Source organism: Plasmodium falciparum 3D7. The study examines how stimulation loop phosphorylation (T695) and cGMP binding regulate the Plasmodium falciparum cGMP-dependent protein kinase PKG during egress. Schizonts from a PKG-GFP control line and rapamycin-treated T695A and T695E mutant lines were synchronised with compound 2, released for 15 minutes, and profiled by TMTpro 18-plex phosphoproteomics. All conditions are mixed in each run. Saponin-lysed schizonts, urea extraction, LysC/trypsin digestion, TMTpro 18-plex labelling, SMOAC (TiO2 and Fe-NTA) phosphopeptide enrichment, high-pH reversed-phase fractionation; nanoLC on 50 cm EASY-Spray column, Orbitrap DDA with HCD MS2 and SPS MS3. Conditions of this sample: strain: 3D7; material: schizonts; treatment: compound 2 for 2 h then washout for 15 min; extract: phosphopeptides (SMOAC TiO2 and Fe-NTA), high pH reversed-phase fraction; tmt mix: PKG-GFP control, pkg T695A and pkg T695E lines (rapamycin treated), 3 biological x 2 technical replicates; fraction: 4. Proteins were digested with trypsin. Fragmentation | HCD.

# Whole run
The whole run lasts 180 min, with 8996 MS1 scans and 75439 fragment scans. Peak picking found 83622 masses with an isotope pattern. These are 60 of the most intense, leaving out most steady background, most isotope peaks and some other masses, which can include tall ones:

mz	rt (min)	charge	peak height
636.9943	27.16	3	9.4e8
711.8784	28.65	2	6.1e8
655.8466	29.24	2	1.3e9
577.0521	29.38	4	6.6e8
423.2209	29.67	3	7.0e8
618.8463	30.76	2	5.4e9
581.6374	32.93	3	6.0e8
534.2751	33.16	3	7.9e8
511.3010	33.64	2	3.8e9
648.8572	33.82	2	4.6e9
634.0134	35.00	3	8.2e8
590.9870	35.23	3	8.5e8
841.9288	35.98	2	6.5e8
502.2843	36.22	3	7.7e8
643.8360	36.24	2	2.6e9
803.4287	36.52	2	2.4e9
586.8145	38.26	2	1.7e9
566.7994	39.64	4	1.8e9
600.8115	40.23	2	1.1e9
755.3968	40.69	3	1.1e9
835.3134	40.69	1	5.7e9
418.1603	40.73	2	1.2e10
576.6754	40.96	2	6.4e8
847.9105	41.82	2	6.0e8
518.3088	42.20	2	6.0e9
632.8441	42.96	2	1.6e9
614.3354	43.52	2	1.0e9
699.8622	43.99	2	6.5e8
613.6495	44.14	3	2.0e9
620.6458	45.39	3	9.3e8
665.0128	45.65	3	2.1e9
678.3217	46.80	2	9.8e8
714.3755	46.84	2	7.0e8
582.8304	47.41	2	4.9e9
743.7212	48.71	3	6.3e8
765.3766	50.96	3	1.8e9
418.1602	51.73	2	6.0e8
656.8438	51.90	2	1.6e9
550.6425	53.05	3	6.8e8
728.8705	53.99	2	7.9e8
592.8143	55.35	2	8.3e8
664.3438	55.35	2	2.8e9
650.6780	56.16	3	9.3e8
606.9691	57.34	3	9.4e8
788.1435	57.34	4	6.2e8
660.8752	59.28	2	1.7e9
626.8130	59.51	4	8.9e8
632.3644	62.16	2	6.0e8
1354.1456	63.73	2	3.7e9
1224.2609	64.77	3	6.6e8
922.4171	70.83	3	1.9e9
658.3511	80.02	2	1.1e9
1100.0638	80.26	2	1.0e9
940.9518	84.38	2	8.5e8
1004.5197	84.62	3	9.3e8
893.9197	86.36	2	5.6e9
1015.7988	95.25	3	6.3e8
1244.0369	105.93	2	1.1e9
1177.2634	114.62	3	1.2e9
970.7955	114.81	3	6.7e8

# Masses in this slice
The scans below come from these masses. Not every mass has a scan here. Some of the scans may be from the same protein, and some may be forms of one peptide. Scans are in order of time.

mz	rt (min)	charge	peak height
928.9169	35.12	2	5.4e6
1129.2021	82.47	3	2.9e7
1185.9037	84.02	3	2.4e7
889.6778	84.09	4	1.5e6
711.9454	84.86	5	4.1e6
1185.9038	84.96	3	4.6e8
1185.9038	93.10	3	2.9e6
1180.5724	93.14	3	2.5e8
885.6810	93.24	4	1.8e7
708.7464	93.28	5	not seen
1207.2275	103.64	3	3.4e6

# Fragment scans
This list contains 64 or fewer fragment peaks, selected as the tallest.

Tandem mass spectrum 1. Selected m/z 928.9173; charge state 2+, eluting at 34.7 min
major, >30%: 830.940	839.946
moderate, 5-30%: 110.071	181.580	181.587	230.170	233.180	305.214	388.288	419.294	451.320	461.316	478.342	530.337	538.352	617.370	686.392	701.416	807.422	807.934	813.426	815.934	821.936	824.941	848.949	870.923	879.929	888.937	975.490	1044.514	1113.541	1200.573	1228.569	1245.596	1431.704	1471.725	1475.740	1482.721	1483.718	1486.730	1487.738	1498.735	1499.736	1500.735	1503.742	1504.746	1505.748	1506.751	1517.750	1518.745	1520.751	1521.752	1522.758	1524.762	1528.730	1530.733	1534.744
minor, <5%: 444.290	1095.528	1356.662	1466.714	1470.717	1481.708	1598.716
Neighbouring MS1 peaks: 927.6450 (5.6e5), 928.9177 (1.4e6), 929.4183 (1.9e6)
Matched peaks: 451.320 y1 +K[+304.2071] | 538.352 y2 +S | 701.416 y3 +Y | 975.490 y5 +NC[+57.0215] | 461.316 b1 +[+304.2071]-R | 1044.514 y6-98 | 530.337 b2-18 | 617.370 b3-98 | 879.929 prec-98^2+ | 305.214 tag ion
Putative peptide: [+304.2071]-RSS[+79.9663]S[+79.9663]NC[+57.0215]YSK[+304.2071] (45%) or [+304.2071]-RS[+79.9663]SS[+79.9663]NC[+57.0215]YSK[+304.2071] (45%)
Too few site-determining ions to place the modification firmly.

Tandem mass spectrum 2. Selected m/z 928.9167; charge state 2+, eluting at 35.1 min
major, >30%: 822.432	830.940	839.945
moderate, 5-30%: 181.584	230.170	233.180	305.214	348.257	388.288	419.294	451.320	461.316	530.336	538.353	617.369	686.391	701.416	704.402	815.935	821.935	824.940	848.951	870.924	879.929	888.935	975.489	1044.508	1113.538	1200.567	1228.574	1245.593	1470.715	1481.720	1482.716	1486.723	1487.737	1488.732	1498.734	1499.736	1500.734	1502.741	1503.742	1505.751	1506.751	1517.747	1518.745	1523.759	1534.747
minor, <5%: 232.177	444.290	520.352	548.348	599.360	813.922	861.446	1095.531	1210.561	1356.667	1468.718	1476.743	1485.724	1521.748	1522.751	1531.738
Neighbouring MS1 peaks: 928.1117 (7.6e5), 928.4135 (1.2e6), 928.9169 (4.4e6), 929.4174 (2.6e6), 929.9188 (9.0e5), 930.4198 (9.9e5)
Matched peaks: 451.320 y1 +K[+304.2071] | 538.353 y2 +S | 701.416 y3 +Y | 861.446 y4 +C[+57.0215] | 975.489 y5 +N | 461.316 b1 +[+304.2071]-R | 548.348 b2 +S | 1044.508 y6-98 | 530.336 b2-18 | 617.369 b3-98 | 520.352 a2 | 879.929 prec-98^2+ | 305.214 tag ion
Putative peptide: [+304.2071]-RSS[+79.9663]S[+79.9663]NC[+57.0215]YSK[+304.2071] (85%)

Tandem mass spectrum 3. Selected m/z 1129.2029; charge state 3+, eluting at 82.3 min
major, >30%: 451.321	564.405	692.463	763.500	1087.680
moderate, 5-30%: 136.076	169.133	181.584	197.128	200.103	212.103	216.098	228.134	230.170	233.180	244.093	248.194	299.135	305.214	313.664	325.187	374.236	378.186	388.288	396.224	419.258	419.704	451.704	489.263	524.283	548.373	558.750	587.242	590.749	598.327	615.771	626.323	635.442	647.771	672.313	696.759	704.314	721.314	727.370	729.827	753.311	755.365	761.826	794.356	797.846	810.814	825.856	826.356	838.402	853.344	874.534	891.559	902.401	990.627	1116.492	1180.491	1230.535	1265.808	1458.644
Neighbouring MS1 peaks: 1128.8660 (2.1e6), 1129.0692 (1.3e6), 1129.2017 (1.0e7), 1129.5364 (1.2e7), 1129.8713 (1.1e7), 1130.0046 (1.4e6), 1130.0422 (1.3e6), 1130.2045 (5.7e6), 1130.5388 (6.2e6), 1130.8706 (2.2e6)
Matched peaks: 451.321 y1 +K[+304.2071] | 564.405 y2 +I | 635.442 y3 +A | 692.463 y4 +G | 763.500 y5 +A | 891.559 y6 +Q | 990.627 y7 +V | 1087.680 y8 +P | 587.242 b2 +[+304.2071]-S[+79.9663]D | 853.344 b4 +HE | 696.759 b8^2+ | 810.814 b10^2+ +ID | 874.534 y6-17 | 489.263 b2-98 | 626.323 b3-98 | 313.664 b3-98^2+ | 755.365 b4-98 | 378.186 b4-98^2+ | 902.401 b5-98 | 451.704 b5-98^2+ | 1180.491 b7-98 | 590.749 b7-98^2+ | 647.771 b8-98^2+ | 704.314 b9-98^2+ | 761.826 b10-98^2+ | 825.856 b12-98^2+ | 169.133 int. PV-28 | 197.128 int. PV | 200.103 int. QA | 216.098 int. SQ | 228.134 int. NI | 244.093 int. DAG | 325.187 int. PVQ | 396.224 int. PVQA | 524.283 int. PVQAGA | 136.076 immonium Y | 305.214 tag ion | 826.356 b12-98^2+ isotope
Putative peptide: [+304.2071]-S[+79.9663]DHEM[+15.9949]YDNIDAGASQTYPVQAGAIK[+304.2071] (99%)

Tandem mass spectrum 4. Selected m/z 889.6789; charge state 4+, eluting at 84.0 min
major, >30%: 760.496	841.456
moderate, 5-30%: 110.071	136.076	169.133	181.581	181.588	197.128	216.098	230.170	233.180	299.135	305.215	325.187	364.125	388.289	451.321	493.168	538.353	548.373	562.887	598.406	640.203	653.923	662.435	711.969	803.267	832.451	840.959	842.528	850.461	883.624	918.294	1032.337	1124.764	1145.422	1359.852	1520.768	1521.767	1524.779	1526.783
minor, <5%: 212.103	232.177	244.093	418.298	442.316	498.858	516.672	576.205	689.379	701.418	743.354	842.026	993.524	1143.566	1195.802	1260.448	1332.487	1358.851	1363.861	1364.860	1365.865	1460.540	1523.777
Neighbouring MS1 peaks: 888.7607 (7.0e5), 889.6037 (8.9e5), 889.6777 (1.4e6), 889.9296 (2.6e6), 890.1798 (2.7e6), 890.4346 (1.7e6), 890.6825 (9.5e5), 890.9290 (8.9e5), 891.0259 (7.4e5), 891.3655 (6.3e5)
Matched peaks: 451.321 y1 +K[+304.2071] | 883.624 y2 +K[+304.2071] | 442.316 y2^2+ | 498.858 y3^2+ +I | 1124.764 y5 +GA | 562.887 y5^2+ | 1195.802 y6 +A | 598.406 y6^2+ | 662.435 y7^2+ +Q | 711.969 y8^2+ +V | 760.496 y9^2+ +P | 842.026 y10^2+ +Y | 653.923 y7-17^2+ | 364.125 b3-98 | 493.168 b4-98 | 640.203 b5-98 | 803.267 b6-98 | 918.294 b7-98 | 1032.337 b8-98 | 516.672 b8-98^2+ | 1145.422 b9-98 | 1260.448 b10-98 | 216.098 int. GAS | 244.093 int. DAG | 325.187 int. PVQ | 110.071 immonium H | 136.076 immonium Y | 305.215 tag ion | 842.528 y10^2+ isotope
Putative peptide: [+42.0106]-S[+79.9663]DHEM[+15.9949]YDNIDAGASQTYPVQAGAIK[+304.2071]K[+304.2071] (99%)

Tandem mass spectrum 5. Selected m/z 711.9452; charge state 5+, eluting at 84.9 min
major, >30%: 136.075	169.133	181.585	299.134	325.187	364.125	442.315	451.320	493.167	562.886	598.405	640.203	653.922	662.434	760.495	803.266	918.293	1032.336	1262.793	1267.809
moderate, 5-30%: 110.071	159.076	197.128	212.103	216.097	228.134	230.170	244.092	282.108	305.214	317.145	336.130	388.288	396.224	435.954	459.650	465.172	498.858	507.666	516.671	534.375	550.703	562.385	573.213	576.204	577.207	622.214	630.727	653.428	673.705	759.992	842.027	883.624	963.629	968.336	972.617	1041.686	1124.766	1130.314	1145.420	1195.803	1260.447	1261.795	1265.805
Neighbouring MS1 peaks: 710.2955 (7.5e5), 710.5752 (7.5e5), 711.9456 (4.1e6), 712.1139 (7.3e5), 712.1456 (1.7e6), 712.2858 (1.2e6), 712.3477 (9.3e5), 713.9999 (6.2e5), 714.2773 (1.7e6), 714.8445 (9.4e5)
The same neutral mass as scan 4, at another charge. The peaks in common include that scan's y3^2+, y5, y5^2+, y6, y6^2+, y7^2+, y9^2+ and y10^2+.
Matched peaks: 451.320 y1 +K[+304.2071] | 883.624 y2 +K[+304.2071] | 442.315 y2^2+ | 498.858 y3^2+ +I | 534.375 y4^2+ +A | 1124.766 y5 +G | 562.886 y5^2+ | 1195.803 y6 +A | 598.405 y6^2+ | 662.434 y7^2+ +Q | 760.495 y9^2+ +PV | 842.027 y10^2+ +Y | 1130.314 b8 | 653.922 y7-17^2+ | 364.125 b3-98 | 493.167 b4-98 | 640.203 b5-98 | 803.266 b6-98 | 918.293 b7-98 | 459.650 b7-98^2+ | 1032.336 b8-98 | 516.671 b8-98^2+ | 1145.420 b9-98 | 573.213 b9-98^2+ | 1260.447 b10-98 | 630.727 b10-98^2+ | 159.076 int. AS | 169.133 int. PV-28 | 197.128 int. PV | 216.097 int. SQ | 228.134 int. NI | 244.092 int. DAG | 299.134 int. SQT-18 | 317.145 int. SQT | 325.187 int. PVQ | 396.224 int. PVQA | 577.207 int. HEM[+15.9949]Y | 110.071 immonium H | 136.075 immonium Y | 305.214 tag ion
Putative peptide: [+42.0106]-S[+79.9663]DHEM[+15.9949]YDNIDAGASQTYPVQAGAIK[+304.2071]K[+304.2071] (99%)

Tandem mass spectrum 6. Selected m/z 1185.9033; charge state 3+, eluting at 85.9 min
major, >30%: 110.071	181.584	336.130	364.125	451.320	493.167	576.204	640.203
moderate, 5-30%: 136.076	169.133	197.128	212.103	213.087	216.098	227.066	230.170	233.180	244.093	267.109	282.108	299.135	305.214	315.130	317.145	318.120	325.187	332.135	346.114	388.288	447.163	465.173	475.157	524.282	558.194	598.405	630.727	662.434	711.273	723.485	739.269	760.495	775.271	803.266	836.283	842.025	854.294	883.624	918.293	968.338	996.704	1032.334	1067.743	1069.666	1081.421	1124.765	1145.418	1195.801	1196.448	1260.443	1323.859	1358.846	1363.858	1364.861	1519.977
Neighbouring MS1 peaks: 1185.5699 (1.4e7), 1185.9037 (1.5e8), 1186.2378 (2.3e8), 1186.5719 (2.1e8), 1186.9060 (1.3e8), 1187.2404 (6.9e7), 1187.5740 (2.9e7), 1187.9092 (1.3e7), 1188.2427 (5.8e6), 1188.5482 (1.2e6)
Same neutral mass as scan 5, in a different charge state. Shared peaks include scan 5's y1, y2, y5, y6, y6^2+, y7^2+, y9^2+ and y10^2+.
Matched peaks: 451.320 y1 +K[+304.2071] | 883.624 y2 +K[+304.2071] | 996.704 y3 +I | 1067.743 y4 +A | 1124.765 y5 +G | 1195.801 y6 +A | 598.405 y6^2+ | 1323.859 y7 +Q | 662.434 y7^2+ | 1519.977 y9 +PV | 760.495 y9^2+ | 842.025 y10^2+ +Y | 227.066 b2-98 | 364.125 b3-98 | 493.167 b4-98 | 640.203 b5-98 | 803.266 b6-98 | 918.293 b7-98 | 1032.334 b8-98 | 1145.418 b9-98 | 1260.443 b10-98 | 630.727 b10-98^2+ | 169.133 int. PV-28 | 197.128 int. PV | 216.098 int. SQ | 244.093 int. DAG | 267.109 int. HE | 299.135 int. SQT-18 | 315.130 int. DAGA | 317.145 int. SQT | 325.187 int. PVQ | 524.282 int. PVQAGA | 110.071 immonium H | 136.076 immonium Y | 305.214 tag ion
Putative peptide: [+42.0106]-S[+79.9663]DHEM[+15.9949]YDNIDAGASQTYPVQAGAIK[+304.2071]K[+304.2071] (99%)

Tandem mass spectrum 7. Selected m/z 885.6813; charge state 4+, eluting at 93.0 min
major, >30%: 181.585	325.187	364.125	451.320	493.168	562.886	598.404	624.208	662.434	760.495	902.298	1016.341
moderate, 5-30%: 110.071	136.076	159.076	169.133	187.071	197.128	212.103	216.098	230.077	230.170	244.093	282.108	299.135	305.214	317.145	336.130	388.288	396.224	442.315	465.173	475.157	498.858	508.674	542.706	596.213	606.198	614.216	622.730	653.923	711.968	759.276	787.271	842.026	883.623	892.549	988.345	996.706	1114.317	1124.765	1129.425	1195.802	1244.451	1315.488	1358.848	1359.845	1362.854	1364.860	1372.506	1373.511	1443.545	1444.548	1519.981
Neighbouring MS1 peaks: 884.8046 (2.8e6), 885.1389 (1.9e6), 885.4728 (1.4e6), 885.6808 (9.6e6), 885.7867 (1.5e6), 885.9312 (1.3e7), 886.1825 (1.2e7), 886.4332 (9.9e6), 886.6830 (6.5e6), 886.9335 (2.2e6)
Against scan 4, the neutral mass is about 15.99 Da lighter. Shared peaks include scan 4's y5, y5^2+, y6, y6^2+, y7^2+, y8^2+, y9^2+ and y10^2+.
Matched peaks: 451.320 y1 +K[+304.2071] | 883.623 y2 +K[+304.2071] | 442.315 y2^2+ | 996.706 y3 +I | 498.858 y3^2+ | 1124.765 y5 +GA | 562.886 y5^2+ | 1195.802 y6 +A | 598.404 y6^2+ | 662.434 y7^2+ +Q | 711.968 y8^2+ +V | 1519.981 y9 +P | 760.495 y9^2+ | 842.026 y10^2+ +Y | 892.549 y11^2+ +T | 1114.317 b8 | 653.923 y7-17^2+ | 364.125 b3-98 | 493.168 b4-98 | 624.208 b5-98 | 787.271 b6-98 | 902.298 b7-98 | 1016.341 b8-98 | 508.674 b8-98^2+ | 1129.425 b9-98 | 1244.451 b10-98 | 622.730 b10-98^2+ | 1315.488 b11-98 | 1372.506 b12-98 | 1443.545 b13-98 | 159.076 int. AS | 169.133 int. PV-28 | 187.071 int. DA | 197.128 int. PV | 216.098 int. SQ | 230.077 int. DN | 244.093 int. DAG | 299.135 int. SQT-18 | 317.145 int. SQT | 325.187 int. PVQ | 396.224 int. PVQA | 110.071 immonium H | 136.076 immonium Y | 305.214 tag ion | 1373.511 b12-98 isotope | 1444.548 b13-98 isotope
Putative peptide: [+42.0106]-S[+79.9663]DHEMYDNIDAGASQTYPVQAGAIK[+304.2071]K[+304.2071] (99%)

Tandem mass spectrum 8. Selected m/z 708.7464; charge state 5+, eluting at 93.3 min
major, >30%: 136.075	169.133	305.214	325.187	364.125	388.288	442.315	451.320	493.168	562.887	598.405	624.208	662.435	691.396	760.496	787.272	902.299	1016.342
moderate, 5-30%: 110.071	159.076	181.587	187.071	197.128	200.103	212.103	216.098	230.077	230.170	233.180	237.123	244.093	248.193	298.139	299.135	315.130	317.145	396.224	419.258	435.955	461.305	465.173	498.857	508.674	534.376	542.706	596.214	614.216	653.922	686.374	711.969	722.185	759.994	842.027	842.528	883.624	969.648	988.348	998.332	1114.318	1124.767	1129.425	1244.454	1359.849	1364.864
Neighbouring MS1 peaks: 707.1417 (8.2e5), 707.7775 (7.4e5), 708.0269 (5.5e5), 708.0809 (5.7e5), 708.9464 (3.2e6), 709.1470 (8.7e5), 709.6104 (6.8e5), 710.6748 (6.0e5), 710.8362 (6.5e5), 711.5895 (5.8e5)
The same neutral mass as scan 7, in a different charge state and at about the same time. Shared peaks include scan 7's y3^2+, y5, y5^2+, y6^2+, y7^2+, y8^2+, y9^2+ and y10^2+.
Matched peaks: 451.320 y1 +K[+304.2071] | 883.624 y2 +K[+304.2071] | 442.315 y2^2+ | 498.857 y3^2+ +I | 534.376 y4^2+ +A | 1124.767 y5 +G | 562.887 y5^2+ | 598.405 y6^2+ +A | 662.435 y7^2+ +Q | 711.969 y8^2+ +V | 760.496 y9^2+ +P | 842.027 y10^2+ +Y | 722.185 b5 | 1114.318 b8 +YDN | 653.922 y7-17^2+ | 364.125 b3-98 | 493.168 b4-98 | 624.208 b5-98 | 787.272 b6-98 | 902.299 b7-98 | 1016.342 b8-98 | 508.674 b8-98^2+ | 1129.425 b9-98 | 1244.454 b10-98 | 159.076 int. AS | 169.133 int. PV-28 | 187.071 int. DA | 197.128 int. PV | 200.103 int. QA | 216.098 int. SQ | 230.077 int. DN | 244.093 int. DAG | 299.135 int. SQT-18 | 315.130 int. DAGA | 317.145 int. SQT | 325.187 int. PVQ | 396.224 int. PVQA | 110.071 immonium H | 136.075 immonium Y | 305.214 tag ion | 842.528 y10^2+ isotope
Putative peptide: [+42.0106]-S[+79.9663]DHEMYDNIDAGASQTYPVQAGAIK[+304.2071]K[+304.2071] (99%)

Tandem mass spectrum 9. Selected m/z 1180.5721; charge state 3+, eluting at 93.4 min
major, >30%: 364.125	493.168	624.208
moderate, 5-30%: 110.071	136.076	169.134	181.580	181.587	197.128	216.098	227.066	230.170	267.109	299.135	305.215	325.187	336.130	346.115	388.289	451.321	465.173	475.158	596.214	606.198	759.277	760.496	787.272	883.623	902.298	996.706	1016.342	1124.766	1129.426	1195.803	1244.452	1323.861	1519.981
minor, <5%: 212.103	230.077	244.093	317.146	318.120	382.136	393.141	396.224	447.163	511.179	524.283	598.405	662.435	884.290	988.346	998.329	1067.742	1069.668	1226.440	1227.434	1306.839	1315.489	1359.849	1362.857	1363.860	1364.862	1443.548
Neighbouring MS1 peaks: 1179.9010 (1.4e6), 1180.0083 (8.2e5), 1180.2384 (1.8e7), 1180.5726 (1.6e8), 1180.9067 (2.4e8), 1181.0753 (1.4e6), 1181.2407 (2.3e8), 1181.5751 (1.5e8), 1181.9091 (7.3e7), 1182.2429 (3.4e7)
Same neutral mass as scan 8, at another charge and at about the same time. The peaks in common include that scan's y1, y2, y5, y6^2+, y7^2+ and y9^2+.
Matched peaks: 451.321 y1 +K[+304.2071] | 883.623 y2 +K[+304.2071] | 996.706 y3 +I | 1067.742 y4 +A | 1124.766 y5 +G | 1195.803 y6 +A | 598.405 y6^2+ | 1323.861 y7 +Q | 662.435 y7^2+ | 1519.981 y9 +PV | 760.496 y9^2+ | 1306.839 y7-17 | 227.066 b2-98 | 364.125 b3-98 | 493.168 b4-98 | 624.208 b5-98 | 787.272 b6-98 | 902.298 b7-98 | 1016.342 b8-98 | 1129.426 b9-98 | 1244.452 b10-98 | 1315.489 b11-98 | 1443.548 b13-98 | 169.134 int. PV-28 | 197.128 int. PV | 216.098 int. SQ | 230.077 int. DN | 244.093 int. DAG | 267.109 int. HE | 299.135 int. SQT-18 | 317.146 int. SQT | 325.187 int. PVQ | 382.136 int. DHE | 393.141 int. YDN | 396.224 int. PVQA | 524.283 int. PVQAGA | 110.071 immonium H | 136.076 immonium Y | 305.215 tag ion
Putative peptide: [+42.0106]-S[+79.9663]DHEMYDNIDAGASQTYPVQAGAIK[+304.2071]K[+304.2071] (98%)

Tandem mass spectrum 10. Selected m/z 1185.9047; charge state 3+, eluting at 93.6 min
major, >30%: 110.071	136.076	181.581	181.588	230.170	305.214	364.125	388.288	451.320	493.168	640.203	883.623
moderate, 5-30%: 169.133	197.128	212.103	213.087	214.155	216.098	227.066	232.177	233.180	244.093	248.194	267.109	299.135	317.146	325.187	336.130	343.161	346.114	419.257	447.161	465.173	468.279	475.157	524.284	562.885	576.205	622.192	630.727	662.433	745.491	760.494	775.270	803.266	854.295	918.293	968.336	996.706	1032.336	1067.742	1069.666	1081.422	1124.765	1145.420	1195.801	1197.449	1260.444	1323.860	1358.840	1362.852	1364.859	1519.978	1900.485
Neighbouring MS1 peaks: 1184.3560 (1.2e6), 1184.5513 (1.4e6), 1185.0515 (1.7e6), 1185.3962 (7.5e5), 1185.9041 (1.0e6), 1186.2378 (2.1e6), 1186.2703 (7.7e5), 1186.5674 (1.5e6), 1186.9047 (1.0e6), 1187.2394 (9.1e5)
Same neutral mass as scan 5, in a different charge state, but 9 min later. Shared peaks include scan 5's y1, y2, y5, y5^2+, y6, y7^2+ and y9^2+.
Matched peaks: 451.320 y1 +K[+304.2071] | 883.623 y2 +K[+304.2071] | 996.706 y3 +I | 1067.742 y4 +A | 1124.765 y5 +G | 562.885 y5^2+ | 1195.801 y6 +A | 1323.860 y7 +Q | 662.433 y7^2+ | 1519.978 y9 +PV | 760.494 y9^2+ | 227.066 b2-98 | 364.125 b3-98 | 493.168 b4-98 | 640.203 b5-98 | 803.266 b6-98 | 918.293 b7-98 | 1032.336 b8-98 | 1145.420 b9-98 | 1260.444 b10-98 | 630.727 b10-98^2+ | 169.133 int. PV-28 | 197.128 int. PV | 216.098 int. SQ | 244.093 int. DAG | 267.109 int. HE | 299.135 int. SQT-18 | 317.146 int. SQT | 325.187 int. PVQ | 343.161 int. DNI | 524.284 int. PVQAGA | 110.071 immonium H | 136.076 immonium Y | 305.214 tag ion
Putative peptide: [+42.0106]-S[+79.9663]DHEM[+15.9949]YDNIDAGASQTYPVQAGAIK[+304.2071]K[+304.2071] (99%)

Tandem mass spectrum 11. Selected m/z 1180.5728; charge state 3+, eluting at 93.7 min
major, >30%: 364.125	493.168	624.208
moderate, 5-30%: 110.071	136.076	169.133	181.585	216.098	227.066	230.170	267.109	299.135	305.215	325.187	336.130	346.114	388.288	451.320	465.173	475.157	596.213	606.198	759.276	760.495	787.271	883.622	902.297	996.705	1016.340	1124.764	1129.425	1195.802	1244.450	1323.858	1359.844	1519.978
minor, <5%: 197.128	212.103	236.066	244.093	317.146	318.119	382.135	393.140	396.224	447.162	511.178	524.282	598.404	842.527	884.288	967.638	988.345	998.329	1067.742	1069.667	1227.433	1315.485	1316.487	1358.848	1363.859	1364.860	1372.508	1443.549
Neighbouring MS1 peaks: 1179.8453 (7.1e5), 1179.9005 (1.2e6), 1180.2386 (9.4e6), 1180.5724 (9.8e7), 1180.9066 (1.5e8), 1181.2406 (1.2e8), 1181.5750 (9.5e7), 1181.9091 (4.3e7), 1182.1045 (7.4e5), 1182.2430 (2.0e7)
Same neutral mass as scan 7, in a different charge state. Shared peaks include that scan's y1, y2, y3, y5, y6, y6^2+, y9 and y9^2+.
Matched peaks: 451.320 y1 +K[+304.2071] | 883.622 y2 +K[+304.2071] | 996.705 y3 +I | 1067.742 y4 +A | 1124.764 y5 +G | 1195.802 y6 +A | 598.404 y6^2+ | 1323.858 y7 +Q | 1519.978 y9 +PV | 760.495 y9^2+ | 227.066 b2-98 | 364.125 b3-98 | 493.168 b4-98 | 624.208 b5-98 | 787.271 b6-98 | 902.297 b7-98 | 1016.340 b8-98 | 1129.425 b9-98 | 1244.450 b10-98 | 1315.485 b11-98 | 1372.508 b12-98 | 1443.549 b13-98 | 169.133 int. PV-28 | 197.128 int. PV | 216.098 int. SQ | 244.093 int. DAG | 267.109 int. HE | 299.135 int. SQT-18 | 317.146 int. SQT | 325.187 int. PVQ | 382.135 int. DHE | 393.140 int. YDN | 396.224 int. PVQA | 524.282 int. PVQAGA | 110.071 immonium H | 136.076 immonium Y | 305.215 tag ion | 1316.487 b11-98 isotope
Putative peptide: [+42.0106]-S[+79.9663]DHEMYDNIDAGASQTYPVQAGAIK[+304.2071]K[+304.2071] (98%)

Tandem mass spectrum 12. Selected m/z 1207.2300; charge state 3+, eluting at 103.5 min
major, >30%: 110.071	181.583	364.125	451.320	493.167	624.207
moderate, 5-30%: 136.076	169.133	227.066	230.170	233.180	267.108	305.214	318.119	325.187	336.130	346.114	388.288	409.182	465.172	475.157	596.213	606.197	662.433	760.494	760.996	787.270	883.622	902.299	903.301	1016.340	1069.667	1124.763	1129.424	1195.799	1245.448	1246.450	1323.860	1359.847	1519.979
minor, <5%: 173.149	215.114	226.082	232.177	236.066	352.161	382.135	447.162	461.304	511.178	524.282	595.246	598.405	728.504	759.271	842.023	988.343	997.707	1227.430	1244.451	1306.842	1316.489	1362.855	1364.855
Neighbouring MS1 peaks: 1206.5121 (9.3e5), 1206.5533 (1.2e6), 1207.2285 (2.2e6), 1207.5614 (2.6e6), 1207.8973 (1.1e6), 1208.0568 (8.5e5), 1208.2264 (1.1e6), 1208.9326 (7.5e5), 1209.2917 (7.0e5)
Relative to scan 11, the neutral mass is about 79.97 Da heavier. Recurring here: that scan's y1, y2, y5, y6, y6^2+, y7, y9 and y9^2+.
Matched peaks: 451.320 y1 +K[+304.2071] | 883.622 y2 +K[+304.2071] | 1124.763 y5 +GAI | 1195.799 y6 +A | 598.405 y6^2+ | 1323.860 y7 +Q | 662.433 y7^2+ | 1519.979 y9 +PV | 760.494 y9^2+ | 842.023 y10^2+ +Y | 1306.842 y7-17 | 227.066 b2-98 | 364.125 b3-98 | 493.167 b4-98 | 624.207 b5-98 | 787.270 b6-98 | 902.299 b7-98 | 1016.340 b8-98 | 1129.424 b9-98 | 1244.451 b10-98 | 267.108 int. HE | 325.187 int. PVQ | 382.135 int. DHE | 524.282 int. PVQAGA | 110.071 immonium H | 136.076 immonium Y | 305.214 tag ion | 760.996 y9^2+ isotope | 1245.448 b10-98 isotope | 1246.450 b10-98 2nd isotope
Putative peptide: [+42.0106]-S[+79.9663]DHEMYDNIDAGAS[+79.9663]QTYPVQAGAIK[+304.2071]K[+304.2071] (50%) or [+42.0106]-S[+79.9663]DHEMYDNIDAGASQT[+79.9663]YPVQAGAIK[+304.2071]K[+304.2071] (30%) or [+42.0106]-SDHEMYDNIDAGAS[+79.9663]QT[+79.9663]YPVQAGAIK[+304.2071]K[+304.2071] (10%) or [+42.0106]-S[+79.9663]DHEMYDNIDAGASQTY[+79.9663]PVQAGAIK[+304.2071]K[+304.2071] (5%)
Too few site-determining ions to place the modification firmly.

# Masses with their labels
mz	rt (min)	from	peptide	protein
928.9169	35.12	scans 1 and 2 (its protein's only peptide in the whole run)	[+304.2071]-RSS[+79.9663]S[+79.9663]NC[+57.0215]YSK[+304.2071]	RNA-binding protein, putative (A0A5K1K940) (rests on one peptide)
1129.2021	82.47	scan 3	[+304.2071]-S[+79.9663]DHEM[+15.9949]YDNIDAGASQTYPVQAGAIK[+304.2071]	Eukaryotic translation initiation factor 5A (Q8I603)
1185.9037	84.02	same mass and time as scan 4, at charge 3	[+42.0106]-S[+79.9663]DHEM[+15.9949]YDNIDAGASQTYPVQAGAIK[+304.2071]K[+304.2071]	Eukaryotic translation initiation factor 5A (Q8I603)
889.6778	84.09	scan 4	[+42.0106]-S[+79.9663]DHEM[+15.9949]YDNIDAGASQTYPVQAGAIK[+304.2071]K[+304.2071]	Eukaryotic translation initiation factor 5A (Q8I603)
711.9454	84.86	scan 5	[+42.0106]-S[+79.9663]DHEM[+15.9949]YDNIDAGASQTYPVQAGAIK[+304.2071]K[+304.2071]	Eukaryotic translation initiation factor 5A (Q8I603)
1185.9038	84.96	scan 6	[+42.0106]-S[+79.9663]DHEM[+15.9949]YDNIDAGASQTYPVQAGAIK[+304.2071]K[+304.2071]	Eukaryotic translation initiation factor 5A (Q8I603)
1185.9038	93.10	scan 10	[+42.0106]-S[+79.9663]DHEM[+15.9949]YDNIDAGASQTYPVQAGAIK[+304.2071]K[+304.2071]	Eukaryotic translation initiation factor 5A (Q8I603)
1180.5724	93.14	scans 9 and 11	[+42.0106]-S[+79.9663]DHEMYDNIDAGASQTYPVQAGAIK[+304.2071]K[+304.2071]	Eukaryotic translation initiation factor 5A (Q8I603)
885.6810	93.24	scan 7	[+42.0106]-S[+79.9663]DHEMYDNIDAGASQTYPVQAGAIK[+304.2071]K[+304.2071]	Eukaryotic translation initiation factor 5A (Q8I603)
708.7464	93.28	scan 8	[+42.0106]-S[+79.9663]DHEMYDNIDAGASQTYPVQAGAIK[+304.2071]K[+304.2071]	Eukaryotic translation initiation factor 5A (Q8I603)
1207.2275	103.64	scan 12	[+42.0106]-S[+79.9663]DHEMYDNIDAGAS[+79.9663]QTYPVQAGAIK[+304.2071]K[+304.2071] (site uncertain)	Eukaryotic translation initiation factor 5A (Q8I603)

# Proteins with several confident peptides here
- Scans 3, 4, 5, 6, 7, 8, 9, 10, 11 and 12: 2 peptides of Eukaryotic translation initiation factor 5A (PF3D7_1204300, Q8I603). These scans cover residues 2-27 of its 161 residues.